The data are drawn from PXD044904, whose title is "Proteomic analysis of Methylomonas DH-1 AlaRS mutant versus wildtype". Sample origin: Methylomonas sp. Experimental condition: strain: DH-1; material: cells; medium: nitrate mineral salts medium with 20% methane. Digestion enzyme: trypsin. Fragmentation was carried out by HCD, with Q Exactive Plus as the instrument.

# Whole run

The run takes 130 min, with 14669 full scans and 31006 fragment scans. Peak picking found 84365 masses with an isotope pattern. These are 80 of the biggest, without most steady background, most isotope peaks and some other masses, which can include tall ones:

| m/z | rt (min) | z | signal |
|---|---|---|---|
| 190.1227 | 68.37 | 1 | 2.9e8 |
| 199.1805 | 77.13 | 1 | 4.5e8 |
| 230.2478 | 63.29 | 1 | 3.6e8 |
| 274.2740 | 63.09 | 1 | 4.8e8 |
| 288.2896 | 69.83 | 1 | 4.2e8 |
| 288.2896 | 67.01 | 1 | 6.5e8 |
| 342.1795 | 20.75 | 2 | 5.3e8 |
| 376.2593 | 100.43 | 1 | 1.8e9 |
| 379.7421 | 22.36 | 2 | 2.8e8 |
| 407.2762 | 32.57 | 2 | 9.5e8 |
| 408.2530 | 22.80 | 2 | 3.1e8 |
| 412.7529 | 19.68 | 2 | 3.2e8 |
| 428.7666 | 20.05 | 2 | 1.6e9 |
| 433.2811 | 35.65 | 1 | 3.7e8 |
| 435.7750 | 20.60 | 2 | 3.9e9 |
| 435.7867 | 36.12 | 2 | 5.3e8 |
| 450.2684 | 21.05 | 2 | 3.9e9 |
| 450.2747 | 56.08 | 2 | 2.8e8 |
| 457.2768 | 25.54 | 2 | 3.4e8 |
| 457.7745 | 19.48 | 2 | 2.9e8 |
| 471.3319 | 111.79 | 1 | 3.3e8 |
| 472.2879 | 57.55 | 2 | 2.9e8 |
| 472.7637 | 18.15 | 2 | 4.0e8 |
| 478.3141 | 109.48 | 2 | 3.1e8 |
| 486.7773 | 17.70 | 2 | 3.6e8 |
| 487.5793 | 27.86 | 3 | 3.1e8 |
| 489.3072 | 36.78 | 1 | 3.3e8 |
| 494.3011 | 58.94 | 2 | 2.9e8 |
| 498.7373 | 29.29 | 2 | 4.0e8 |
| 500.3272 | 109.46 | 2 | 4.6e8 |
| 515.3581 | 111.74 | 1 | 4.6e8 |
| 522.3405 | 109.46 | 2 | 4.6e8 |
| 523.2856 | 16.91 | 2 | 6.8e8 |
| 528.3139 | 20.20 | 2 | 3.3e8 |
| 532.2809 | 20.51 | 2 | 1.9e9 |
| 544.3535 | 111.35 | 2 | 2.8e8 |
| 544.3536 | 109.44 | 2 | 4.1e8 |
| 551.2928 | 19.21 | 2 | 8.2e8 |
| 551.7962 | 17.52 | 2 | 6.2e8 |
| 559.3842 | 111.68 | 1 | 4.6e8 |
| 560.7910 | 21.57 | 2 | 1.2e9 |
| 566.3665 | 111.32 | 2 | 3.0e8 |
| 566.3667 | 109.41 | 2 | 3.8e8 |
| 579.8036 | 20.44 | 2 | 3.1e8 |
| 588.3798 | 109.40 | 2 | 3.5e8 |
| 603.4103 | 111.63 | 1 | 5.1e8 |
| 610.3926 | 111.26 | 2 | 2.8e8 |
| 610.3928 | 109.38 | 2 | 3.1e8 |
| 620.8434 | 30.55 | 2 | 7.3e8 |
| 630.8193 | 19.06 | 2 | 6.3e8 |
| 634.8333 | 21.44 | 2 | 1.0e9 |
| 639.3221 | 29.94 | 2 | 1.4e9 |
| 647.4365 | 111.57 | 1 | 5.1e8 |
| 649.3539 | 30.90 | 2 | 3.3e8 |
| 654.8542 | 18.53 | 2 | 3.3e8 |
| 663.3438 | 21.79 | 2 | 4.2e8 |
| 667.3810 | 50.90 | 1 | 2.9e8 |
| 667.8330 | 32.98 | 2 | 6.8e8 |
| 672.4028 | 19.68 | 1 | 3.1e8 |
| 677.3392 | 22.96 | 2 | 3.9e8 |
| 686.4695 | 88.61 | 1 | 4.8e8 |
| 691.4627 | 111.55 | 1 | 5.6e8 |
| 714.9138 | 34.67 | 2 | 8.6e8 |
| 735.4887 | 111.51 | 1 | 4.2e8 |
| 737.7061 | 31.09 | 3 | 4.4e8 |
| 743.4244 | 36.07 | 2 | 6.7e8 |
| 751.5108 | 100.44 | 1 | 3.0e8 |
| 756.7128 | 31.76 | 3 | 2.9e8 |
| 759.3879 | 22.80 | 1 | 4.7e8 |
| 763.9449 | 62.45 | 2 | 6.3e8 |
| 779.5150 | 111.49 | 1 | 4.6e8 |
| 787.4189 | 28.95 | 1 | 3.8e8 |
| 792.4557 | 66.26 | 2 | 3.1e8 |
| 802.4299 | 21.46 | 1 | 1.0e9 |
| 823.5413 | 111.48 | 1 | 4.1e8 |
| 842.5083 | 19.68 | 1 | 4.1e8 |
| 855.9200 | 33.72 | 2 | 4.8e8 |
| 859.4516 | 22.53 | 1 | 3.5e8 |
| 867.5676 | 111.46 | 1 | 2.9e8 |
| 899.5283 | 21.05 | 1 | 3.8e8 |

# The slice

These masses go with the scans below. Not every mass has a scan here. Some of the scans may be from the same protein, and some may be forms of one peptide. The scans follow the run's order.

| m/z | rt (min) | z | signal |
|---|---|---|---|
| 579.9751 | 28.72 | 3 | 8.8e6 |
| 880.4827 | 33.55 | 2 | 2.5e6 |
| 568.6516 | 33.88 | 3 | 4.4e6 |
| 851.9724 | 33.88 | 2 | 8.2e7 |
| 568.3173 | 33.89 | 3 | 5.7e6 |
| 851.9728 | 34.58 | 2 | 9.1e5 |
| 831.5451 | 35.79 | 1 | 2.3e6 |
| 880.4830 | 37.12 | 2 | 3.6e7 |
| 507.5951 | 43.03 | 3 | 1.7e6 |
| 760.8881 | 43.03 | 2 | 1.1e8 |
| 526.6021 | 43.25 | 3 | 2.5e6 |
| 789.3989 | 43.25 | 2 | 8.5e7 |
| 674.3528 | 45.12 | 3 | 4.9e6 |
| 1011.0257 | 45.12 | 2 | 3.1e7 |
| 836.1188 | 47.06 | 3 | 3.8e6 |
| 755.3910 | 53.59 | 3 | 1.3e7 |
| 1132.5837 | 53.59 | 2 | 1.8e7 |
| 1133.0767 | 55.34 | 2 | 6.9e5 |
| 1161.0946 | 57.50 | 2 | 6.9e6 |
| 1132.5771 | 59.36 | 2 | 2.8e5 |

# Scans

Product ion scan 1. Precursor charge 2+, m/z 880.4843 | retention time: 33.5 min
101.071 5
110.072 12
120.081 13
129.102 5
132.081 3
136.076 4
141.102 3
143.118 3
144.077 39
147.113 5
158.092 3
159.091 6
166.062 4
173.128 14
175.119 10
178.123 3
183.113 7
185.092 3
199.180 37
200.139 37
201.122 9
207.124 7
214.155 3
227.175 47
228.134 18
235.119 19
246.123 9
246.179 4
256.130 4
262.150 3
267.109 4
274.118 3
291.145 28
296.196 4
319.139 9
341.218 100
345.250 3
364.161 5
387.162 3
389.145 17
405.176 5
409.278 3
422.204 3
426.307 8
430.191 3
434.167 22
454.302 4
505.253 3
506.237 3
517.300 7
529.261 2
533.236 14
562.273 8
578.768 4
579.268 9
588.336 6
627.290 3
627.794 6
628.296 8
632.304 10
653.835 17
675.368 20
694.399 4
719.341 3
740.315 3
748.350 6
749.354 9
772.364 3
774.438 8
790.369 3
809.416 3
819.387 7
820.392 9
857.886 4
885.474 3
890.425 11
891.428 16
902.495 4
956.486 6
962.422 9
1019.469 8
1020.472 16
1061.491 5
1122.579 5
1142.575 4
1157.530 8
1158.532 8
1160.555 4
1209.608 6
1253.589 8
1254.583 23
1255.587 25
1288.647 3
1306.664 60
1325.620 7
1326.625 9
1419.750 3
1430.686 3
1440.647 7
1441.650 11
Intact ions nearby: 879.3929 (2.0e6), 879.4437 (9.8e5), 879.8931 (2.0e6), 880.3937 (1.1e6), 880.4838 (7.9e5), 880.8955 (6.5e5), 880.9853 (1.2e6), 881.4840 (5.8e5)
Peak labels: nothing assigned
Call: unknown

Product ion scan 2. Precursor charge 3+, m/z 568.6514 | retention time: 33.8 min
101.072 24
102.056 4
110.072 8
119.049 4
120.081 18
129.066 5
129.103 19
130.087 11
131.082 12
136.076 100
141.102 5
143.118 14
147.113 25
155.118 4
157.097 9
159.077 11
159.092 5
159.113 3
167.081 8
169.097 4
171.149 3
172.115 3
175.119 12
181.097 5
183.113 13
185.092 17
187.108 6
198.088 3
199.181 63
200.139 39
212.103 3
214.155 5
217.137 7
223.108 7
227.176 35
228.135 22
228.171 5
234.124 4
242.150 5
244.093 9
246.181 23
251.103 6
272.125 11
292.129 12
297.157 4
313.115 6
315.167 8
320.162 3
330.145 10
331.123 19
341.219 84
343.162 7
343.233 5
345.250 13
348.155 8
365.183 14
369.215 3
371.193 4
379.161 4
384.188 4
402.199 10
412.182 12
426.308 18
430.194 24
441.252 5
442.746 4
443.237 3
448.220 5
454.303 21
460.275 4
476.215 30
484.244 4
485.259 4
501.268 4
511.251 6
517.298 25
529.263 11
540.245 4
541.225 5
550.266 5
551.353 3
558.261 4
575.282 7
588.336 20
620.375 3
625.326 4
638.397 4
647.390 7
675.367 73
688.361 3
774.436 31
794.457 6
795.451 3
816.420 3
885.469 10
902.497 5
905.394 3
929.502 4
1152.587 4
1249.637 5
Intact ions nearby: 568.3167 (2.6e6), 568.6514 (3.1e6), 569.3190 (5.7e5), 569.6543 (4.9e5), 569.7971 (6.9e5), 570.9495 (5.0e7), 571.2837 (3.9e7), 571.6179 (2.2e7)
Peak labels: imm. Y = 136.076 | b3 = 341.219 | y7 = 675.367 | a2 = 199.181 | int IN-CO = 200.139 | b2 = 227.176 | y8 = 774.436 | int PSYQ = 476.215 | y5 = 517.298 | y1 = 147.113 | imm. Q = 101.072 | y2 = 246.181 | int IN = 228.135 | b4 = 454.303 | y6 = 588.336 | int SAGD = 331.123 | y1-H2O = 129.103 | a4 = 426.308 | int PS = 185.092 | y3 = 345.250 | int YQ = 292.129 | int SA-CO = 131.082 | int SA = 159.077 | y1-NH3 = 130.087 | int GDV = 272.125 | int PSY-H2O = 330.145 | y9-NH3 = 885.469 | int PS-CO = 157.097 | int AGD = 244.093 | int QVS = 315.167 | int PSY = 348.155 | int PS-H2O = 167.081 | int AGDV = 343.162 | int SY-CO = 223.108 | int PSYQV = 575.282 | int VS = 187.108 | int SY = 251.103 | int AG = 129.066 | y12 = 1249.637 | y9 = 902.497 | y2-H2O = 228.171 | y9-H2O^2 = 442.746 | int QVS-H2O = 297.157 | y4 = 460.275 | y12^2 = 625.326 | y11 = 1152.587 | int SYQ = 379.161 | b8 = 929.502 | int GDVV = 371.193 | int VS-H2O = 169.097 | b5 = 551.353 | y9-NH3^2 = 443.237 | b6-H2O = 620.375 | int VS-CO = 159.113
Call: LINIPSYQVSAGDVVK as its M+1 isotope 99%
Protein: Small ribosomal subunit protein uS4 (rpsD, A0A177N3G7, Methylomonas koyamae)

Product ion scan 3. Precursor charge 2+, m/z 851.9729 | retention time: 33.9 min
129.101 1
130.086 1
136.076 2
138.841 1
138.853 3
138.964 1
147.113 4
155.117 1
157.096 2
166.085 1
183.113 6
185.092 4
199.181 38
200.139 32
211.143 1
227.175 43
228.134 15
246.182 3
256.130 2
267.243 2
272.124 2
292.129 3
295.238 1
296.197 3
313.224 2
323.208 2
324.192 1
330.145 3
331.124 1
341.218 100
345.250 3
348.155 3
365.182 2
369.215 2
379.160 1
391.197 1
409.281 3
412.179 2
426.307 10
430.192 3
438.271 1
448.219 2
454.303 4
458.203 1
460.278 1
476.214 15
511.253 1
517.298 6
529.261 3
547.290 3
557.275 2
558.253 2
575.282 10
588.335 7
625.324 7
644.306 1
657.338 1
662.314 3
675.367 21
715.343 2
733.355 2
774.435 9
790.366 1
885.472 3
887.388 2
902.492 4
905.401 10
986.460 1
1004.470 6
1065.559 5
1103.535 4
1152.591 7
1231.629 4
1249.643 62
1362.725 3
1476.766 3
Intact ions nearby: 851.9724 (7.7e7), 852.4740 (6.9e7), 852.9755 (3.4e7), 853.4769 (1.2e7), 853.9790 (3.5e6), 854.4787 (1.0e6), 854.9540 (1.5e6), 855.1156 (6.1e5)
Peak labels: b3 = 341.218 | y12 = 1249.643 | b2 = 227.175 | a2 = 199.181 | int IN-CO = 200.139 | y7 = 675.367 | int IN = 228.134 | int PSYQ = 476.214 | int PSYQV = 575.282 | a4 = 426.307 | y8 = 774.435 | y12^2 = 625.324 | y6 = 588.335 | y11 = 1152.591 | y5 = 517.298 | y10 = 1065.559 | y9 = 902.492 | y1 = 147.113 | b4 = 454.303 | y12-H2O = 1231.629 | int PS = 185.092 | y14 = 1476.766 | y3 = 345.250 | y9-NH3 = 885.472 | int PSY-H2O = 330.145 | y13 = 1362.725 | int PSY = 348.155 | int PSYQVS = 662.314 | y2 = 246.182 | int YQ = 292.129 | imm. Y = 136.076 | b3-H2O = 323.208 | int PS-CO = 157.096 | a3 = 313.224 | int GDV = 272.124 | y1-H2O = 129.101 | int YQV = 391.197 | y4 = 460.278 | int SAGD = 331.124 | b3-NH3 = 324.192 | y1-NH3 = 130.086 | int IP = 211.143 | int SYQ = 379.160 | int INIP = 438.271
Call: LINIPSYQVSAGDVVK 99%
Protein: Small ribosomal subunit protein uS4 (rpsD, A0A177N3G7, Methylomonas koyamae)

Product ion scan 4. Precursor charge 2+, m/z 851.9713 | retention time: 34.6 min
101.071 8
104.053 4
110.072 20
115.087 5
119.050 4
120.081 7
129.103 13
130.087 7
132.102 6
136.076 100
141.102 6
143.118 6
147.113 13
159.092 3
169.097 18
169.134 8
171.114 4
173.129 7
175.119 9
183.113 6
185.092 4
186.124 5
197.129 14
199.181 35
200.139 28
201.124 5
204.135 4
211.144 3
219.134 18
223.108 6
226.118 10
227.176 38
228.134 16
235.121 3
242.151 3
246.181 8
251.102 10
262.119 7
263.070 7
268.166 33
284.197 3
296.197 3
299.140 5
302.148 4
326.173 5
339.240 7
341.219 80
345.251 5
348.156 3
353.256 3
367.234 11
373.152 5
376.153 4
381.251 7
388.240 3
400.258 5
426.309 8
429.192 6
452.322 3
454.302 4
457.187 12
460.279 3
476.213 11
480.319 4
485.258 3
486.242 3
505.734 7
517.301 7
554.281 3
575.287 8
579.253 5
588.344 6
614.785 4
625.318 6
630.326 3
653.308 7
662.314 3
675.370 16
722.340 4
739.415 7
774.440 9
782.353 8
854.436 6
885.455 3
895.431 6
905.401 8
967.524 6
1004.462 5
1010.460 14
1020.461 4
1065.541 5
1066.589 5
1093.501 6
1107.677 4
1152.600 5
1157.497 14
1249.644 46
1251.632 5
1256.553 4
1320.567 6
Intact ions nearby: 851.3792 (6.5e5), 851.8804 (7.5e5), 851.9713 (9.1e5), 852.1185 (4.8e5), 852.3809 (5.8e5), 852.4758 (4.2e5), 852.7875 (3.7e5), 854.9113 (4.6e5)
The same precursor as scan 3. Recurring here: that scan's y5, y6, y7, y8, y10, y11, y12 and y12^2.
Peak labels: imm. Y = 136.076 | b3 = 341.219 | y12 = 1249.644 | b2 = 227.176 | a2 = 199.181 | int IN-CO = 200.139 | int IN = 228.134 | y7 = 675.370 | y1 = 147.113 | y1-H2O = 129.103 | int PSYQ = 476.213 | int SY = 251.102 | y8 = 774.440 | int PSYQV = 575.287 | a4 = 426.309 | imm. Q = 101.071 | y2 = 246.181 | y5 = 517.301 | y1-NH3 = 130.087 | y12^2 = 625.318 | int SY-CO = 223.108 | y6 = 588.344 | y11 = 1152.600 | y10 = 1065.541 | y3 = 345.251 | int PS = 185.092 | b4 = 454.302 | int IP = 211.144 | int PSYQVS = 662.314 | int PSY = 348.156 | y4 = 460.279 | y9-NH3 = 885.455
Call: LINIPSYQVSAGDVVK 99%
Protein: Small ribosomal subunit protein uS4 (rpsD, A0A177N3G7, Methylomonas koyamae)

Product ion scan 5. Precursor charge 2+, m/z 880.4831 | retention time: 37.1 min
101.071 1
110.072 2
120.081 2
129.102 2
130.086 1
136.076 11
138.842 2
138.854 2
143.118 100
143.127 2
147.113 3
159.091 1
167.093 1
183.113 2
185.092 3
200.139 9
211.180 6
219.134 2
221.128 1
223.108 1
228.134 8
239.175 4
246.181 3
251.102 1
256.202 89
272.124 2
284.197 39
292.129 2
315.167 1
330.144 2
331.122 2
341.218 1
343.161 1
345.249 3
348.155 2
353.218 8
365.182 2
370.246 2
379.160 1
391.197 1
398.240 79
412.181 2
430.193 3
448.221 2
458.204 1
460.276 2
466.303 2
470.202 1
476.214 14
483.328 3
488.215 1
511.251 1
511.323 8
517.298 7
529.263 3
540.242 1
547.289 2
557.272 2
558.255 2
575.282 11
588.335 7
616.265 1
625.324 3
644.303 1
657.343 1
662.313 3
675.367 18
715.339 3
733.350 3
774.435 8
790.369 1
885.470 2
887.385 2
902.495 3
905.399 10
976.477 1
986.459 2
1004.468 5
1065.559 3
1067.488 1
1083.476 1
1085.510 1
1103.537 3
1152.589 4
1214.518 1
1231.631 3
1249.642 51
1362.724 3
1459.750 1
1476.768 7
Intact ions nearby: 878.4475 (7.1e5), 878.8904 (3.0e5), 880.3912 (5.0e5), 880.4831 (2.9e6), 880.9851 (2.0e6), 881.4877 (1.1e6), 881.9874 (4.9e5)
Relative to scan 3, this peptide measures about 57.02 Da heavier. Shared peaks include scan 3's y8, y9, y10, y11, y12, y12^2, y13 and y14. Moved by the same mass: scan 3's b2 to 284.197, b3 to 398.240, b4 to 511.323.
Peak labels: a1 = 143.118 | a2 = 256.202 | b3 = 398.240 | y12 = 1249.642 | b2 = 284.197 | y7 = 675.367 | int PSYQ = 476.214 | int PSYQV = 575.282 | imm. Y = 136.076 | int IN-CO = 200.139 | b4 = 511.323 | int IN = 228.134 | y8 = 774.435 | y14 = 1476.768 | y6 = 588.335 | y5 = 517.298 | y11 = 1152.589 | y9 = 902.495 | y10 = 1065.559 | int PSYQVS = 662.313 | y13 = 1362.724 | y1 = 147.113 | y12-H2O = 1231.631 | y2 = 246.181 | y12^2 = 625.324 | a4 = 483.328 | int PS = 185.092 | y3 = 345.249 | int PSY = 348.155 | int PSY-H2O = 330.144 | int YQ = 292.129 | a3 = 370.246 | y9-NH3 = 885.470 | y4 = 460.276 | y1-H2O = 129.102 | int SAGD = 331.122 | int GDV = 272.124 | int YQV = 391.197 | int INI = 341.218 | y1-NH3 = 130.086 | int SY = 251.102 | imm. Q = 101.071 | int SYQ = 379.160 | int AGDV = 343.161 | int QVS = 315.167 | int SY-CO = 223.108 | y14-NH3 = 1459.750
Call: [Carbamidomethyl]-LINIPSYQVSAGDVVK 70% / none of these 30%
Protein: Small ribosomal subunit protein uS4 (rpsD, A0A177N3G7, Methylomonas koyamae), if the peptide is right

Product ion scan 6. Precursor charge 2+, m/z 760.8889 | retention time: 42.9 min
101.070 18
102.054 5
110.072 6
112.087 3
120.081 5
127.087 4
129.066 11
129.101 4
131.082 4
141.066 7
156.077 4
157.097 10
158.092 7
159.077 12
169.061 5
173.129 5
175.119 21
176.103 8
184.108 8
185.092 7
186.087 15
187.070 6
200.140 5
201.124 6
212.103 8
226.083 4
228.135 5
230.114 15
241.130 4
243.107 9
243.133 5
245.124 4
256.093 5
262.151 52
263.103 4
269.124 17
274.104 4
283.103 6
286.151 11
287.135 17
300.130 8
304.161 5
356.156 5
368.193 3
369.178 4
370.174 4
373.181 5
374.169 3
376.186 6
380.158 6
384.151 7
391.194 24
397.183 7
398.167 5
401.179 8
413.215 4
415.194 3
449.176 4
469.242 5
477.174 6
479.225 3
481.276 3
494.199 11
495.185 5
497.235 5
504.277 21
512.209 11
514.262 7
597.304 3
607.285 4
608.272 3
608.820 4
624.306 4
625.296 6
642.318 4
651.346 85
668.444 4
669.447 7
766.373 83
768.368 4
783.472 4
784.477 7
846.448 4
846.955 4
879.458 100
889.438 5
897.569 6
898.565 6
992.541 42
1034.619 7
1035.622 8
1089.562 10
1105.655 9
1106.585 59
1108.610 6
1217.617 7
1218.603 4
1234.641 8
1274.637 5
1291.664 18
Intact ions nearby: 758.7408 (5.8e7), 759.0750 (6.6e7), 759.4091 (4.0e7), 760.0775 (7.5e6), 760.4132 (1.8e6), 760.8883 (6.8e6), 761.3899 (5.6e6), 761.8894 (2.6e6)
Peak labels: y7 = 879.458 | y5 = 651.346 | y6 = 766.373 | y9 = 1106.585 | y2 = 262.151 | y8 = 992.541 | y3 = 391.194 | y4 = 504.277 | y1 = 175.119 | y11 = 1291.664 | a2 = 101.070 | b4-H2O = 269.124 | b4 = 287.135 | b3 = 230.114 | int GQ = 186.087 | int TG = 159.077 | b2 = 129.066 | b6-NH3 = 512.209 | y9-NH3 = 1089.562 | int QN = 243.107 | y10 = 1234.641 | int GQN = 300.130 | b3-H2O = 212.103 | int TGQN = 401.179 | y1-NH3 = 158.092 | y10-NH3 = 1217.617 | b5-H2O = 397.183 | int TG-H2O = 141.066 | int LDF = 376.186 | b7-NH3 = 625.296 | imm. E = 102.054 | b5-NH3 = 398.167 | imm. F = 120.081 | int NL = 228.135 | y3-H2O = 373.181 | int NL-CO = 200.140 | y11-NH3 = 1274.637 | int LE = 243.133 | y2-NH3 = 245.124 | b7 = 642.318 | y10-H2O^2 = 608.820 | b7-H2O = 624.306 | int GQNL = 413.215 | int DF = 263.103 | int TG-CO = 131.082 | y3-NH3 = 374.169 | imm. R-NH3 = 112.087 | b5 = 415.194
Call: GATGQNLLDFLESR 99%
Protein: Small ribosomal subunit protein uS4 (rpsD, A0A177N3G7, Methylomonas koyamae)

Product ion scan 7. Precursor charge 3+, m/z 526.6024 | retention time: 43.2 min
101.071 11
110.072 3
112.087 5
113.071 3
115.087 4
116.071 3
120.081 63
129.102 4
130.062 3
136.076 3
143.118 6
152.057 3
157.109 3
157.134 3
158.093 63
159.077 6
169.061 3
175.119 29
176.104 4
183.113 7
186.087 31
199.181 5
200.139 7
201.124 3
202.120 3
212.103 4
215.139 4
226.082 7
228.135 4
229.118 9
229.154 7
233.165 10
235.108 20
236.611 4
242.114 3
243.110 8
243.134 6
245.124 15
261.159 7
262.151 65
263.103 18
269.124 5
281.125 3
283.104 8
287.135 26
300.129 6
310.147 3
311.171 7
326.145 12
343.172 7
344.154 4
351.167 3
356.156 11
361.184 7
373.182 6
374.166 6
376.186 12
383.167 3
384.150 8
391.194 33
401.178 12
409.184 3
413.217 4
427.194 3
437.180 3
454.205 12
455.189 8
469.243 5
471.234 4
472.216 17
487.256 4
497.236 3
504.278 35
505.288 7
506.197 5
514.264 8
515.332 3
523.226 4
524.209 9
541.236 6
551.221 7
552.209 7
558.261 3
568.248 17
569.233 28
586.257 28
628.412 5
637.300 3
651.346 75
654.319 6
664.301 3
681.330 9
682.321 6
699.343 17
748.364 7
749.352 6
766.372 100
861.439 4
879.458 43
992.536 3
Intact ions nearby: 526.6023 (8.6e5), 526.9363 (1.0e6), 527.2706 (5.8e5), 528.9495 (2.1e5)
Against scan 6, this peptide measures about 57.02 Da heavier. Recurring here: that scan's y1, y2, y3, y4, y5, y6, y7 and y8. Shifted by that mass: that scan's b2 to 186.087, b3 to 287.135, b4 to 344.154, b5 to 472.216, b7 to 699.343.
Peak labels: y6 = 766.372 | y5 = 651.346 | y2 = 262.151 | a2 = 158.093 | imm. F = 120.081 | y7 = 879.458 | y4 = 504.278 | y3 = 391.194 | b2 = 186.087 | y1 = 175.119 | b6-NH3 = 569.233 | b6 = 586.257 | b3 = 287.135 | int DF-CO = 235.108 | int DF = 263.103 | b7 = 699.343 | b5 = 472.216 | b6-H2O = 568.248 | y2-NH3 = 245.124 | int TGQN = 401.178 | int LDF = 376.186 | b4-H2O = 326.145 | b5-H2O = 454.205 | imm. Q = 101.071 | int FL-CO = 233.165 | int LD = 229.118 | b7-H2O = 681.330 | b5-NH3 = 455.189 | int QN = 243.110 | int NL-CO = 200.139 | y6-H2O = 748.364 | int FL = 261.159 | b7-NH3 = 682.321 | y3-H2O = 373.182 | int TG = 159.077 | int GQN = 300.129 | y3-NH3 = 374.166 | y6-NH3 = 749.352 | int LE = 243.134 | b3-H2O = 269.124 | imm. R-NH3 = 112.087 | int GQNL = 413.217 | b4 = 344.154 | y4-NH3 = 487.256 | int NL = 228.135 | y7-H2O = 861.439 | int LE-CO = 215.139 | y8 = 992.536 | int LD-CO = 201.124 | y1-H2O = 157.109 | a6 = 558.261
Call: [Carbamidomethyl]-GATGQNLLDFLESR 65% / none of these 35%
Protein: Small ribosomal subunit protein uS4 (rpsD, A0A177N3G7, Methylomonas koyamae), if the peptide is right

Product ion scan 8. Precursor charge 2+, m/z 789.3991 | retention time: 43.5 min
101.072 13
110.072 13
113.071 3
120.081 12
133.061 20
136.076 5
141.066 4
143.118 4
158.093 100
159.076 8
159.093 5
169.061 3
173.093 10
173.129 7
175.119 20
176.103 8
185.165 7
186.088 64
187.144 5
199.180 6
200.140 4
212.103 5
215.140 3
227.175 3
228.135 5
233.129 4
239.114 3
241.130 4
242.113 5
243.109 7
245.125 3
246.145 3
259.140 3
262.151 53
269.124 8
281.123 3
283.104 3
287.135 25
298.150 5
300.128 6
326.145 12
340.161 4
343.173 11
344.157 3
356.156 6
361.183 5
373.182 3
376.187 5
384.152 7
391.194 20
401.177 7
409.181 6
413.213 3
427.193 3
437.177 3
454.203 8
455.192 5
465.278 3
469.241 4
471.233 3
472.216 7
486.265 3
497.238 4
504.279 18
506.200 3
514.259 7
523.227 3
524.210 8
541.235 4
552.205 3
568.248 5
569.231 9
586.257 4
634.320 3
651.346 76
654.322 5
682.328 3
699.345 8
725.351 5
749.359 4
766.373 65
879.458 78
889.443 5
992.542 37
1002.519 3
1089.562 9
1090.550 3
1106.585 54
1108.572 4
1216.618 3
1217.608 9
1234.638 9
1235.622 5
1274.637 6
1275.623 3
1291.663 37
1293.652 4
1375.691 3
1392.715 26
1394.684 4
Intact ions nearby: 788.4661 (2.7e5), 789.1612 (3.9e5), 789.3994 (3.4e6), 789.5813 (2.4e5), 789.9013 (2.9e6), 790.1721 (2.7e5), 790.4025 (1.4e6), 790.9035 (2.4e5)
Relative to scan 6, the neutral mass is about 57.02 Da heavier. Recurring here: scan 6's y4, y5, y6, y7, y8, y9, y10 and y11. Moved by the same mass: scan 6's b2 to 186.088, b3 to 287.135, b4 to 344.157, b5 to 472.216, b7 to 699.345.
Peak labels: a2 = 158.093 | y7 = 879.458 | y5 = 651.346 | y6 = 766.373 | b2 = 186.088 | y9 = 1106.585 | y2 = 262.151 | y8 = 992.542 | y11 = 1291.663 | y12 = 1392.715 | b3 = 287.135 | y3 = 391.194 | y1 = 175.119 | y4 = 504.279 | imm. Q = 101.072 | b4-H2O = 326.145 | imm. F = 120.081 | int AT = 173.093 | b6-NH3 = 569.231 | y10 = 1234.638 | y10-NH3 = 1217.608 | y9-NH3 = 1089.562 | int TG = 159.076 | b5-H2O = 454.203 | b7 = 699.345 | b3-H2O = 269.124 | int QN = 243.109 | int TGQN = 401.177 | b5 = 472.216 | int LL-CO = 199.180 | y11-NH3 = 1274.637 | int GQN = 300.128 | b6-H2O = 568.248 | int NL = 228.135 | int LDF = 376.187 | b5-NH3 = 455.192 | b6 = 586.257 | int NL-CO = 200.140 | int TG-H2O = 141.066 | y3-H2O = 373.182 | y5-NH3 = 634.320 | int GQNL = 413.213 | y4-H2O = 486.265 | b4 = 344.157 | y2-NH3 = 245.125 | a3 = 259.140 | y12-NH3 = 1375.691 | int LL = 227.175
Call: [Carbamidomethyl]-GATGQNLLDFLESR 55% / none of these 45%
Protein: Small ribosomal subunit protein uS4 (rpsD, A0A177N3G7, Methylomonas koyamae), if the peptide is right

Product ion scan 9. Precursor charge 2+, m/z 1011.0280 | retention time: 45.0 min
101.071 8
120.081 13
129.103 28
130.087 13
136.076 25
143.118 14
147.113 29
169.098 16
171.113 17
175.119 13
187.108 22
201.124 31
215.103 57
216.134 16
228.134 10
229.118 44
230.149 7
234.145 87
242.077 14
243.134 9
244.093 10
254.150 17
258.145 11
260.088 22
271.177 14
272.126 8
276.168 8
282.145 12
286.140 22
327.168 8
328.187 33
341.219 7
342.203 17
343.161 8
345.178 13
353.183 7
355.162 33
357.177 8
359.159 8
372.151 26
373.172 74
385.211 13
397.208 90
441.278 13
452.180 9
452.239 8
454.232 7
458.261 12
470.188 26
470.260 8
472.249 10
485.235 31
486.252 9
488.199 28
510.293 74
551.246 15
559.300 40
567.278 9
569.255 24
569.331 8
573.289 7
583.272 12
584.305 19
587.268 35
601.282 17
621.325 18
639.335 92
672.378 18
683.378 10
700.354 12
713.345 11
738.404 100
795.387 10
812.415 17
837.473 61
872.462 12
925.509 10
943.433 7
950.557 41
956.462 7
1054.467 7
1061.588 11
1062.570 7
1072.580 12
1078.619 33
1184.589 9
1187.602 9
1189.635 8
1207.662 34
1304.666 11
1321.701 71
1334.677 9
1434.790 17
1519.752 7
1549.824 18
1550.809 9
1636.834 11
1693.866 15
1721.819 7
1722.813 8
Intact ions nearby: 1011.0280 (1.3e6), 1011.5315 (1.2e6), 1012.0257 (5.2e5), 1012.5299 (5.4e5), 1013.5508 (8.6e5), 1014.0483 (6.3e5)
Peak labels: y6 = 738.404 | y5 = 639.335 | y3 = 397.208 | y2 = 234.145 | int DLGS = 373.172 | y4 = 510.293 | y11 = 1321.701 | y7 = 837.473 | b2 = 215.103 | int DL = 229.118 | y8 = 950.557 | b6 = 587.268 | y10 = 1207.662 | y9 = 1078.619 | b3 = 328.187 | int INEQ = 485.235 | int DL-CO = 201.124 | y1 = 147.113 | y1-H2O = 129.103 | int NEQ = 372.151 | imm. Y = 136.076 | b6-H2O = 569.255 | a2 = 187.108 | int GSD = 260.088 | int DLG = 286.140 | y5-H2O = 621.325 | y13 = 1549.824 | y12 = 1434.790 | int LG = 171.113 | int VEL = 342.203 | y2-H2O = 216.134 | y15 = 1693.866 | int GSD-H2O = 242.077 | int LG-CO = 143.118 | b4 = 385.211 | y1-NH3 = 130.087 | b7 = 700.354 | y14 = 1636.834 | int LGS = 258.145 | y11-NH3 = 1304.666 | y9-NH3 = 1061.588 | int NE = 244.093 | int IN = 228.134 | int EL = 243.134 | b11 = 1184.589 | imm. Q = 101.071 | int DIN = 343.161 | int EQLV = 470.260 | int INE = 357.177 | b9 = 943.433 | b5-H2O = 454.232 | int QLV = 341.219 | b10-NH3 = 1054.467
Call: VDLGSDINEQLVVELYSK 99%
Protein: Small ribosomal subunit protein uS4 (rpsD, A0A177N3G7, Methylomonas koyamae)

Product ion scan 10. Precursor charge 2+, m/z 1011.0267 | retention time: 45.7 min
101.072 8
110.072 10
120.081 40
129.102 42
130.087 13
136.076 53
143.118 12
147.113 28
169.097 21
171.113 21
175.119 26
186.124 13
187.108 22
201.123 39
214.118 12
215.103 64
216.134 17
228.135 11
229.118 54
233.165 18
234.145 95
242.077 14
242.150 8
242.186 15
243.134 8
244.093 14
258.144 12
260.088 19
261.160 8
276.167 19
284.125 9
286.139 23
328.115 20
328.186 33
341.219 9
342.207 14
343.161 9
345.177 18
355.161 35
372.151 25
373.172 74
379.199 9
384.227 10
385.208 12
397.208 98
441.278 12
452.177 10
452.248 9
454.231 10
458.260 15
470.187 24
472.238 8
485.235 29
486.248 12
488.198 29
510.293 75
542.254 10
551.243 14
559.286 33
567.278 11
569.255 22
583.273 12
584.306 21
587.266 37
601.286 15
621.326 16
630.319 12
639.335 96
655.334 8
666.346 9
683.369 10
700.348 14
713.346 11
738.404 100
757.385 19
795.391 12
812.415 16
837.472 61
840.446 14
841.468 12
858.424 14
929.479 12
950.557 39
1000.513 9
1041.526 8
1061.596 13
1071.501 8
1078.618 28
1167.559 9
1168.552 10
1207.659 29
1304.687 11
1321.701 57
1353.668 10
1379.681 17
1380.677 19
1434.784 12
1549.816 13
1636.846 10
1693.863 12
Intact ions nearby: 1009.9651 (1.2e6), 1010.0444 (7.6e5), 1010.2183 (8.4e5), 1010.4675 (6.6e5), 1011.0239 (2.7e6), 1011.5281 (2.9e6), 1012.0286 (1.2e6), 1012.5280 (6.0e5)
The same precursor as scan 9. Shared peaks include scan 9's y8, y9, y10, y11, y12, y13, y14 and y15.
Peak labels: y6 = 738.404 | y3 = 397.208 | y5 = 639.335 | y2 = 234.145 | y4 = 510.293 | int DLGS = 373.172 | b2 = 215.103 | y7 = 837.472 | y11 = 1321.701 | int DL = 229.118 | imm. Y = 136.076 | y1-H2O = 129.102 | y8 = 950.557 | int DL-CO = 201.123 | b6 = 587.266 | b3 = 328.186 | y10 = 1207.659 | int INEQ = 485.235 | y1 = 147.113 | y9 = 1078.618 | int NEQ = 372.151 | int DLG = 286.139 | a2 = 187.108 | b6-H2O = 569.255 | int LG = 171.113 | int GSD = 260.088 | y2-H2O = 216.134 | y5-H2O = 621.326 | b7 = 700.348 | int GSD-H2O = 242.077 | int NE = 244.093 | y1-NH3 = 130.087 | y13 = 1549.816 | y9-NH3 = 1061.596 | y12 = 1434.784 | b4 = 385.208 | int LGS = 258.144 | y15 = 1693.863 | int LG-CO = 143.118 | int IN = 228.135 | b5-H2O = 454.231 | y14 = 1636.846 | b11-NH3 = 1167.559 | int DIN = 343.161 | y3-H2O = 379.199 | int QLV = 341.219 | int EL = 243.134 | b5 = 472.238 | imm. Q = 101.072 | int QL = 242.150 | b10 = 1071.501
Call: VDLGSDINEQLVVELYSK 99%
Protein: Small ribosomal subunit protein uS4 (rpsD, A0A177N3G7, Methylomonas koyamae)

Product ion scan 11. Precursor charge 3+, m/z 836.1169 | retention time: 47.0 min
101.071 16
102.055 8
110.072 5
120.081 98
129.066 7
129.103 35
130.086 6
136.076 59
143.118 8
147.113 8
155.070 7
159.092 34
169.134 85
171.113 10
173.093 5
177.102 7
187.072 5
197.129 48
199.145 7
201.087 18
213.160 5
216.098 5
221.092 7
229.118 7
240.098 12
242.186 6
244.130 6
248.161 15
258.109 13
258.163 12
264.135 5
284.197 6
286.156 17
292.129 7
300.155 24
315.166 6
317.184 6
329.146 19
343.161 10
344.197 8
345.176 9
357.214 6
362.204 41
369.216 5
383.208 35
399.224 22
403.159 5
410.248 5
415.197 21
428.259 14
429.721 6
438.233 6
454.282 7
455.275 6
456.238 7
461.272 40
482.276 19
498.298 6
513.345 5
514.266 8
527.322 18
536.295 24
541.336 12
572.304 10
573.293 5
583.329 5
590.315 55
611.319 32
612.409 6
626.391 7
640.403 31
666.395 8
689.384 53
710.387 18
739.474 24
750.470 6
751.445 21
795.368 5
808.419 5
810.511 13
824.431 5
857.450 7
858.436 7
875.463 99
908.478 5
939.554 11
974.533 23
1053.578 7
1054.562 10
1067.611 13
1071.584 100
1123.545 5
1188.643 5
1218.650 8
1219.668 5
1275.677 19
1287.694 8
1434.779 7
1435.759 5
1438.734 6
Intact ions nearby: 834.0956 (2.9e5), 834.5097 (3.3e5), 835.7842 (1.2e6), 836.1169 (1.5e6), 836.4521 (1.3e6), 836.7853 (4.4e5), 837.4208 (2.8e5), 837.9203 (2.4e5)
Peak labels: y9 = 1071.584 | y7 = 875.463 | imm. F = 120.081 | int PV-CO = 169.134 | imm. Y = 136.076 | y5 = 590.315 | y6 = 689.384 | int PV = 197.129 | y3 = 362.204 | y4 = 461.272 | y1-H2O = 129.103 | int PVW = 383.208 | imm. W = 159.092 | int PVWVE = 611.319 | b6 = 640.403 | int DAL = 300.155 | b7 = 739.474 | y9^2 = 536.295 | y8 = 974.533 | int DALV = 399.224 | int WVE = 415.197 | int PVWV = 482.276 | int AEQ = 329.146 | y11 = 1275.677 | int PVWVEV = 710.387 | int AE = 201.087 | int VW = 286.156 | imm. Q = 101.071 | y2 = 248.161 | b8 = 810.511 | int EQ = 258.109 | b10 = 1067.611 | b5 = 541.336 | int EQ-H2O = 240.098 | int VW-CO = 258.163 | b9 = 939.554 | int EVN = 343.161 | int VA = 171.113 | y9-NH3 = 1054.562 | y5-H2O = 572.304 | y3-NH3 = 345.176 | y1 = 147.113 | int VA-CO = 143.118 | imm. E = 102.055 | y10 = 1218.650 | b12 = 1287.694 | y3-H2O = 344.197 | int VWVE = 514.266 | y7-NH3 = 858.436 | int VE = 229.118 | y9-H2O = 1053.578 | y7-H2O = 857.450 | int QY = 292.129 | int VV = 199.145 | int YG = 221.092 | y12 = 1438.734 | b2 = 242.186 | int KD = 244.130 | int ALV = 284.197 | a6 = 612.409 | y7-NH3^2 = 429.721 | int KDA = 315.166 | y7^2 = 438.233 | y1-NH3 = 130.086 | b3 = 357.214 | int LV = 213.160 | int QY-CO = 264.135 | y5-NH3 = 573.293 | y3-NH3^2 = 173.093 | int NT = 216.098 | int DA = 187.072
Call: IKDALVVAEQYGFPVWVEVNTK as its M+1 isotope 99%
Protein: Small ribosomal subunit protein uS4 (rpsD, A0A177N3G7, Methylomonas koyamae)

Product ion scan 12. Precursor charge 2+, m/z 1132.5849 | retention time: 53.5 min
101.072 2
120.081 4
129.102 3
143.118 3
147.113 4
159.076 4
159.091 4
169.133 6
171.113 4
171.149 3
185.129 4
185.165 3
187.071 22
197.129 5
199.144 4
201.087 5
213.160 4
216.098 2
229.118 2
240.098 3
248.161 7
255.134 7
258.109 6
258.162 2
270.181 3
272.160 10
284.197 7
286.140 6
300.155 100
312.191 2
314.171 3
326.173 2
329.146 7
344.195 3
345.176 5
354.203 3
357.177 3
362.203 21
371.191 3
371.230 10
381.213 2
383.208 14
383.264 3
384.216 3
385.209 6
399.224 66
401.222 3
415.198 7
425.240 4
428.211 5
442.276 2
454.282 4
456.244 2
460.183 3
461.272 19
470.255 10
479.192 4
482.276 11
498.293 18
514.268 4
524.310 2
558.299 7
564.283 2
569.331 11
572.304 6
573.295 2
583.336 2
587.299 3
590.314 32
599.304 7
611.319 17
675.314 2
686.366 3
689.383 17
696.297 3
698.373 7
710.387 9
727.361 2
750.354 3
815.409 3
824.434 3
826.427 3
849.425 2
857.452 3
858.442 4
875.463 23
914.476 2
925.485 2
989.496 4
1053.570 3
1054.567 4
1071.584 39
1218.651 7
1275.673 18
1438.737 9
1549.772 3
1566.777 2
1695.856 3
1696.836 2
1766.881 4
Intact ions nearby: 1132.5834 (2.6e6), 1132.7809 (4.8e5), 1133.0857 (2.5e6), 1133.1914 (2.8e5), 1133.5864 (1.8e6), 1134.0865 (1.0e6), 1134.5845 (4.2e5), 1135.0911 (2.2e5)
Peak labels: b3 = 300.155 | b4 = 399.224 | y9 = 1071.584 | y5 = 590.314 | y7 = 875.463 | b2 = 187.071 | y3 = 362.203 | y4 = 461.272 | y11 = 1275.673 | b5 = 498.293 | int PVWVE = 611.319 | y6 = 689.383 | int PVW = 383.208 | int PVWV = 482.276 | b6 = 569.331 | a3 = 272.160 | a4 = 371.230 | int PVWVEV = 710.387 | y12 = 1438.737 | y2 = 248.161 | y10 = 1218.651 | b7 = 698.373 | int AEQ = 329.146 | int ALV = 284.197 | int WVE = 415.198 | int EQ = 258.109 | y5-H2O = 572.304 | int PV-CO = 169.133 | int PV = 197.129 | int VAEQ = 428.211 | y3-NH3 = 345.176 | int AE = 201.087 | int VV = 199.144 | int VA = 171.113 | y15 = 1766.881 | int AL = 185.129 | imm. W = 159.091 | y1 = 147.113 | imm. F = 120.081 | int LV = 213.160 | y9-NH3 = 1054.567 | b9 = 989.496 | int VWVE = 514.268 | a2 = 159.076 | y7-NH3 = 858.442 | y1-H2O = 129.102 | y13-NH3 = 1549.772 | b8 = 826.427 | int EQ-H2O = 240.098 | int ALVV = 383.264 | int VA-CO = 143.118 | y3-H2O = 344.195 | int VVA = 270.181 | int GFPV = 401.222 | int LV-CO = 185.165 | y7-H2O = 857.452 | y9-H2O = 1053.570 | int VV-CO = 171.149 | int VE = 229.118 | imm. Q = 101.072 | b4-H2O = 381.213 | int NT = 216.098
Call: DALVVAEQYGFPVWVEVNTK 99%
Protein: Small ribosomal subunit protein uS4 (rpsD, A0A177N3G7, Methylomonas koyamae)

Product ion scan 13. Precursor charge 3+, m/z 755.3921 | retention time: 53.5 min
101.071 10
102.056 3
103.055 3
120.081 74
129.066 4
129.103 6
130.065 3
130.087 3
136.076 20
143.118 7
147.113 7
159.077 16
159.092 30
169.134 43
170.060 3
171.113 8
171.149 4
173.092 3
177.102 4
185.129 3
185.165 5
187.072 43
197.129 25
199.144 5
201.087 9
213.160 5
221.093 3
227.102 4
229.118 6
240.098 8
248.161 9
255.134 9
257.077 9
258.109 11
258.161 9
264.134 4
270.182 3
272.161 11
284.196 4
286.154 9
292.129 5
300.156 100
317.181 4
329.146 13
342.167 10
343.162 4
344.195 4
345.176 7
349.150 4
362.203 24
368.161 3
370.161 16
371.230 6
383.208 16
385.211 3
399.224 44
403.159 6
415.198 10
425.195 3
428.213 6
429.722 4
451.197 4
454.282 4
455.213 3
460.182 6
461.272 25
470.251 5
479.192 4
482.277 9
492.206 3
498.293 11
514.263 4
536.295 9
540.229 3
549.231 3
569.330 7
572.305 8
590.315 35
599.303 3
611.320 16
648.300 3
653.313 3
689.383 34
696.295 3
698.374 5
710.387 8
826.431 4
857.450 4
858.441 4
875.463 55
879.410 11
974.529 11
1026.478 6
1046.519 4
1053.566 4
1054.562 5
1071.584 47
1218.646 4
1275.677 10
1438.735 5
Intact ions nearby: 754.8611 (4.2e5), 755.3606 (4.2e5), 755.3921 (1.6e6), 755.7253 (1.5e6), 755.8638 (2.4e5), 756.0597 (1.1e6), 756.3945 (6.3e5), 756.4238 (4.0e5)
Same neutral mass as scan 12, in a different charge state and at about the same time. The peaks in common include scan 12's y4, y5, y6, y7, y9, y10, y11 and y12.
Peak labels: b3 = 300.156 | imm. F = 120.081 | y7 = 875.463 | y9 = 1071.584 | b4 = 399.224 | int PV-CO = 169.134 | b2 = 187.072 | y5 = 590.315 | y6 = 689.383 | imm. W = 159.092 | y4 = 461.272 | int PV = 197.129 | y3 = 362.203 | imm. Y = 136.076 | int PVWVE = 611.320 | int PVW = 383.208 | a2 = 159.077 | int AEQ = 329.146 | b5 = 498.293 | int EQ = 258.109 | y8 = 974.529 | a3 = 272.161 | imm. Q = 101.071 | y11 = 1275.677 | int WVE = 415.198 | int AE = 201.087 | y2 = 248.161 | int PVWV = 482.277 | int VW-CO = 258.161 | int VW = 286.154 | y9^2 = 536.295 | y5-H2O = 572.305 | int EQ-H2O = 240.098 | int PVWVEV = 710.387 | int VA = 171.113 | b6 = 569.330 | y1 = 147.113 | int VA-CO = 143.118 | y3-NH3 = 345.176 | int VAEQ = 428.213 | int VE = 229.118 | y1-H2O = 129.103 | a4 = 371.230 | int QY = 292.129 | int VV = 199.144 | b7 = 698.374 | y12 = 1438.735 | int LV-CO = 185.165 | y9-NH3 = 1054.562 | int LV = 213.160 | int ALV = 284.196 | int QY-CO = 264.134 | int VWVE = 514.263 | y3-H2O = 344.195 | y7-NH3^2 = 429.722 | y10 = 1218.646 | int VV-CO = 171.149 | y7-H2O = 857.450 | b8 = 826.431 | int EVN = 343.162 | y9-H2O = 1053.566 | y7-NH3 = 858.441 | int QYG = 349.150 | b10 = 1046.519 | int AL = 185.129 | int VVA = 270.182 | int YGF = 368.161 | imm. E = 102.056 | int AEQY = 492.206 | y3-NH3^2 = 173.092 | int YG = 221.093 | y1-NH3 = 130.087
Call: DALVVAEQYGFPVWVEVNTK 99%
Protein: Small ribosomal subunit protein uS4 (rpsD, A0A177N3G7, Methylomonas koyamae)

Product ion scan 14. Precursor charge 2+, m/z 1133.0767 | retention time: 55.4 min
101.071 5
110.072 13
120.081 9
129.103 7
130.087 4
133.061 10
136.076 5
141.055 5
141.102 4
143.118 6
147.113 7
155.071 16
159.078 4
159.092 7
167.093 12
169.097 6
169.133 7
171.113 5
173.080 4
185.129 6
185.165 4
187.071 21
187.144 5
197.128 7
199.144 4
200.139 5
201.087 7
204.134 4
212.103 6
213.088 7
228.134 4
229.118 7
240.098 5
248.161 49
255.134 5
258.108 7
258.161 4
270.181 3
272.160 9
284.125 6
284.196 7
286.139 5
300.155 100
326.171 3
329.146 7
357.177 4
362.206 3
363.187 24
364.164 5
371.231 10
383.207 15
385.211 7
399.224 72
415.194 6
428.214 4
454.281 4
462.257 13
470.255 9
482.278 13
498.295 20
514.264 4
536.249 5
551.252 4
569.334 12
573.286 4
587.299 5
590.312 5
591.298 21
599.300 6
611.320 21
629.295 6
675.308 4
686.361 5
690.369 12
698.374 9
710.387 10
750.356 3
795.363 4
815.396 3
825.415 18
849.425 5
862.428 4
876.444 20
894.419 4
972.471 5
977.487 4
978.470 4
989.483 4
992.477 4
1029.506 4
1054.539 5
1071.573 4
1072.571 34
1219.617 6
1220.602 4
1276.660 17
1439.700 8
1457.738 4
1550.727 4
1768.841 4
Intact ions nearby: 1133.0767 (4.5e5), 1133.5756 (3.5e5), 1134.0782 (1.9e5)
Compared with scan 12, this peptide measures about 0.98 Da heavier. The peaks in common include that scan's b3, b4, b5, b6, b7, b9, y1 and y2. Moved by the same mass: that scan's y3 to 363.187, y4 to 462.257, y5 to 591.298, y6 to 690.369, y7 to 876.444.
Peak labels: b3 = 300.155 | b4 = 399.224 | y2 = 248.161 | y9 = 1072.571 | y3 = 363.187 | int PVWVE = 611.320 | y5 = 591.298 | b2 = 187.071 | b5 = 498.295 | y7 = 876.444 | y11 = 1276.660 | int PVW = 383.207 | int PVWV = 482.278 | y4 = 462.257 | y6 = 690.369 | b6 = 569.334 | a4 = 371.231 | int PVWVEV = 710.387 | imm. F = 120.081 | b7 = 698.374 | a3 = 272.160 | imm. W = 159.092 | int PV = 197.128 | int ALV = 284.196 | y1-H2O = 129.103 | y1 = 147.113 | int VE = 229.118 | int PV-CO = 169.133 | int AEQ = 329.146 | int AE = 201.087 | int EQ = 258.108 | int VA-CO = 143.118 | int AL = 185.129 | imm. Q = 101.071 | int VA = 171.113 | b9-NH3 = 972.471 | imm. Y = 136.076 | int EQ-H2O = 240.098 | int VAEQ = 428.214 | int VWVE = 514.264 | y1-NH3 = 130.087 | b9 = 989.483 | int VV = 199.144 | a2 = 159.078 | y5-H2O = 573.286 | int VVA = 270.181
Call: DALVVAEQYGFPVWVEVN[Deamidated]TK 99%
Protein: Small ribosomal subunit protein uS4 (rpsD, A0A177N3G7, Methylomonas koyamae)

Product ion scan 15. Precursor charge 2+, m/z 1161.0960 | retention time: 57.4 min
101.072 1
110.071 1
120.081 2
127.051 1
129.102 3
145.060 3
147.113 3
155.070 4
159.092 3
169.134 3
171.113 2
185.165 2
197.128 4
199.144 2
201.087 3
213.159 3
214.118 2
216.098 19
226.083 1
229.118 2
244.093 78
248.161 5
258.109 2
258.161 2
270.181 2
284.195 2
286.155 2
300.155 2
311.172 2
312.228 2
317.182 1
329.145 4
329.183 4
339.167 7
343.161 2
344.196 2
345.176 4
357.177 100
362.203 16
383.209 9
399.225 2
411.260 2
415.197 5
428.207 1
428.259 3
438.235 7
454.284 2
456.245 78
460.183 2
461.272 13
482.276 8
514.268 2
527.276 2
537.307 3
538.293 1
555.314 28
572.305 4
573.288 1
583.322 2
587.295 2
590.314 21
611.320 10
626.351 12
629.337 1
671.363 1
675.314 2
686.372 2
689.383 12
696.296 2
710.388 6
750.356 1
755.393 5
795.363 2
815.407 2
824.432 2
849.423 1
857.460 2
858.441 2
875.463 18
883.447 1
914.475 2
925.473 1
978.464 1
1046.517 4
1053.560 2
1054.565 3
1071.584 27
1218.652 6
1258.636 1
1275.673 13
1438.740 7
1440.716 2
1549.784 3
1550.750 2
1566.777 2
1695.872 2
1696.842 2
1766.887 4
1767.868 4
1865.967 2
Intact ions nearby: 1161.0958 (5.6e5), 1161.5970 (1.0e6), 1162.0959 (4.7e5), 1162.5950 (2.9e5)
Relative to scan 12, the neutral mass is about 57.02 Da heavier. The peaks in common include scan 12's y5, y6, y7, y9, y10, y11, y12 and y15. Shifted by that mass: scan 12's b2 to 244.093, b3 to 357.177, b4 to 456.245, b5 to 555.314, b6 to 626.351.
Peak labels: b3 = 357.177 | b2 = 244.093 | b4 = 456.245 | b5 = 555.314 | y9 = 1071.584 | y5 = 590.314 | a2 = 216.098 | y7 = 875.463 | y3 = 362.203 | y11 = 1275.673 | y4 = 461.272 | b6 = 626.351 | y6 = 689.383 | int PVWVE = 611.320 | int PVW = 383.209 | int PVWV = 482.276 | b3-H2O = 339.167 | y12 = 1438.740 | b4-H2O = 438.235 | y10 = 1218.652 | int PVWVEV = 710.388 | y2 = 248.161 | b7 = 755.393 | int WVE = 415.197 | a3 = 329.183 | y5-H2O = 572.305 | b9 = 1046.517 | y15 = 1766.887 | y3-NH3 = 345.176 | int AEQ = 329.145 | int PV = 197.128 | int LV = 213.159 | imm. W = 159.092 | y9-NH3 = 1054.565 | b5-H2O = 537.307 | int PV-CO = 169.134 | y1-H2O = 129.102 | a1 = 145.060 | int AE = 201.087 | y1 = 147.113 | y7-NH3 = 858.441 | int VW = 286.155 | imm. F = 120.081 | int LVV = 312.228 | y3-H2O = 344.196 | int VWVE = 514.268 | int EQ = 258.109 | int VW-CO = 258.161 | int ALV = 284.195 | int VAE = 300.155 | int EVN = 343.161 | int VVAE = 399.225 | int VV = 199.144 | int VE = 229.118 | int VA = 171.113 | int LV-CO = 185.165 | int VVA = 270.181 | int VN = 214.118 | b8 = 883.447 | imm. Q = 101.072 | y11-NH3 = 1258.636 | b2-H2O = 226.083 | y5-NH3 = 573.288 | y11-H2O^2 = 629.337
Call: [Carbamidomethyl]-DALVVAEQYGFPVWVEVNTK 75% / none of these 25%
Protein: Small ribosomal subunit protein uS4 (rpsD, A0A177N3G7, Methylomonas koyamae), if the peptide is right

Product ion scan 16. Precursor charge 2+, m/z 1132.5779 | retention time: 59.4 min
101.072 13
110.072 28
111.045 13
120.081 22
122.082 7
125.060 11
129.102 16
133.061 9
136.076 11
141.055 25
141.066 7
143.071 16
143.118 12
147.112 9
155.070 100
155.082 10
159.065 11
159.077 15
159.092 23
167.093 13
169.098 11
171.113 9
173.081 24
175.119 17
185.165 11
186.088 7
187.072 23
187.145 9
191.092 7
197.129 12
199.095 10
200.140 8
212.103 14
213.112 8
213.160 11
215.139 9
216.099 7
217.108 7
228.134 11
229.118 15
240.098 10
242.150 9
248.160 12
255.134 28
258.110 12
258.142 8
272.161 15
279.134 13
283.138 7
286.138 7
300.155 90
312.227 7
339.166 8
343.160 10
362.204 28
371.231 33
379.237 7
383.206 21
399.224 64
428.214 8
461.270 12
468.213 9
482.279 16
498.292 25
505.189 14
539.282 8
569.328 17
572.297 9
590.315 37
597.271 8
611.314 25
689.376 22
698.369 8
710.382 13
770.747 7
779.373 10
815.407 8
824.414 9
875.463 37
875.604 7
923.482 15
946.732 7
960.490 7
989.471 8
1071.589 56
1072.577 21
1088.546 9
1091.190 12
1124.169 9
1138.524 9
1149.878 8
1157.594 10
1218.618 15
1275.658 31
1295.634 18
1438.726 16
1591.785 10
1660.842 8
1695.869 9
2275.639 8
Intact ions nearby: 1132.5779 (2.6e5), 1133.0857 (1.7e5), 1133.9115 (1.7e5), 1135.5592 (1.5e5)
The same neutral mass as scan 13, in a different charge state, but 6 min later. Recurring here: scan 13's y3, y4, y5, y6, y7, y9, y11 and y12.
Peak labels: b3 = 300.155 | b4 = 399.224 | y9 = 1071.589 | y5 = 590.315 | y7 = 875.463 | a4 = 371.231 | y11 = 1275.658 | y3 = 362.204 | b5 = 498.292 | int PVWVE = 611.314 | b2 = 187.072 | imm. W = 159.092 | imm. F = 120.081 | y6 = 689.376 | int PVW = 383.206 | b6 = 569.328 | int PVWV = 482.279 | y12 = 1438.726 | y1-H2O = 129.102 | a2 = 159.077 | a3 = 272.161 | imm. Q = 101.072 | y2 = 248.160 | y4 = 461.270 | imm. Y = 136.076 | int EVN = 343.160 | y1 = 147.112 | y5-H2O = 572.297 | b7 = 698.369 | int VAEQ = 428.214 | int LVV = 312.227
Call: DALVVAEQYGFPVWVEVNTK 99%
Protein: Small ribosomal subunit protein uS4 (rpsD, A0A177N3G7, Methylomonas koyamae)

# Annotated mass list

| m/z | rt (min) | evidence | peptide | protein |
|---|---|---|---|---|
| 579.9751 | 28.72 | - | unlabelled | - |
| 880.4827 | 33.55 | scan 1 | unlabelled | - |
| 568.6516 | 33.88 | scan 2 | LINIPSYQVSAGDVVK as its M+1 isotope | rpsD |
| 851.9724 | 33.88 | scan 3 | LINIPSYQVSAGDVVK | rpsD |
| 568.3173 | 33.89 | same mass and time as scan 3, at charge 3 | LINIPSYQVSAGDVVK | rpsD |
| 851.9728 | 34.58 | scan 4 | LINIPSYQVSAGDVVK | rpsD |
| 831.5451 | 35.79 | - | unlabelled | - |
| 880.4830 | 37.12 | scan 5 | [Carbamidomethyl]-LINIPSYQVSAGDVVK (uncertain) | rpsD, if the peptide is right |
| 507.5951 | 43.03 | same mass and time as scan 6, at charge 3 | GATGQNLLDFLESR | rpsD |
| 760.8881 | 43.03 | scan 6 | GATGQNLLDFLESR | rpsD |
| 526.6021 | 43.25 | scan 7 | [Carbamidomethyl]-GATGQNLLDFLESR (uncertain) | rpsD, if the peptide is right |
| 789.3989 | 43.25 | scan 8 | [Carbamidomethyl]-GATGQNLLDFLESR (uncertain) | rpsD, if the peptide is right |
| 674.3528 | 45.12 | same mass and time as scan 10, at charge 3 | VDLGSDINEQLVVELYSK | rpsD |
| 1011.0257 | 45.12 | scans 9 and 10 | VDLGSDINEQLVVELYSK | rpsD |
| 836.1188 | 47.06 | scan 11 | IKDALVVAEQYGFPVWVEVNTK as its M+1 isotope | rpsD |
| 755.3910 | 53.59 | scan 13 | DALVVAEQYGFPVWVEVNTK | rpsD |
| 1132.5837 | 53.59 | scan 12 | DALVVAEQYGFPVWVEVNTK | rpsD |
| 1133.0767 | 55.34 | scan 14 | DALVVAEQYGFPVWVEVN[Deamidated]TK | rpsD |
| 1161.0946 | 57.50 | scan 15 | [Carbamidomethyl]-DALVVAEQYGFPVWVEVNTK (uncertain) | rpsD, if the peptide is right |
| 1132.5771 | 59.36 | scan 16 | DALVVAEQYGFPVWVEVNTK | rpsD |

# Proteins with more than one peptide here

- Scans 2, 3, 4, 6, 9, 10, 11, 12, 13, 14 and 16: 5 peptides of Small ribosomal subunit protein uS4 (rpsD, A0A177N3G7, Methylomonas koyamae). These scans cover residues 84-97, 129-144, 155-176 and 189-206 of its 206 residues. Scans 5, 7, 8 and 15 may belong here too.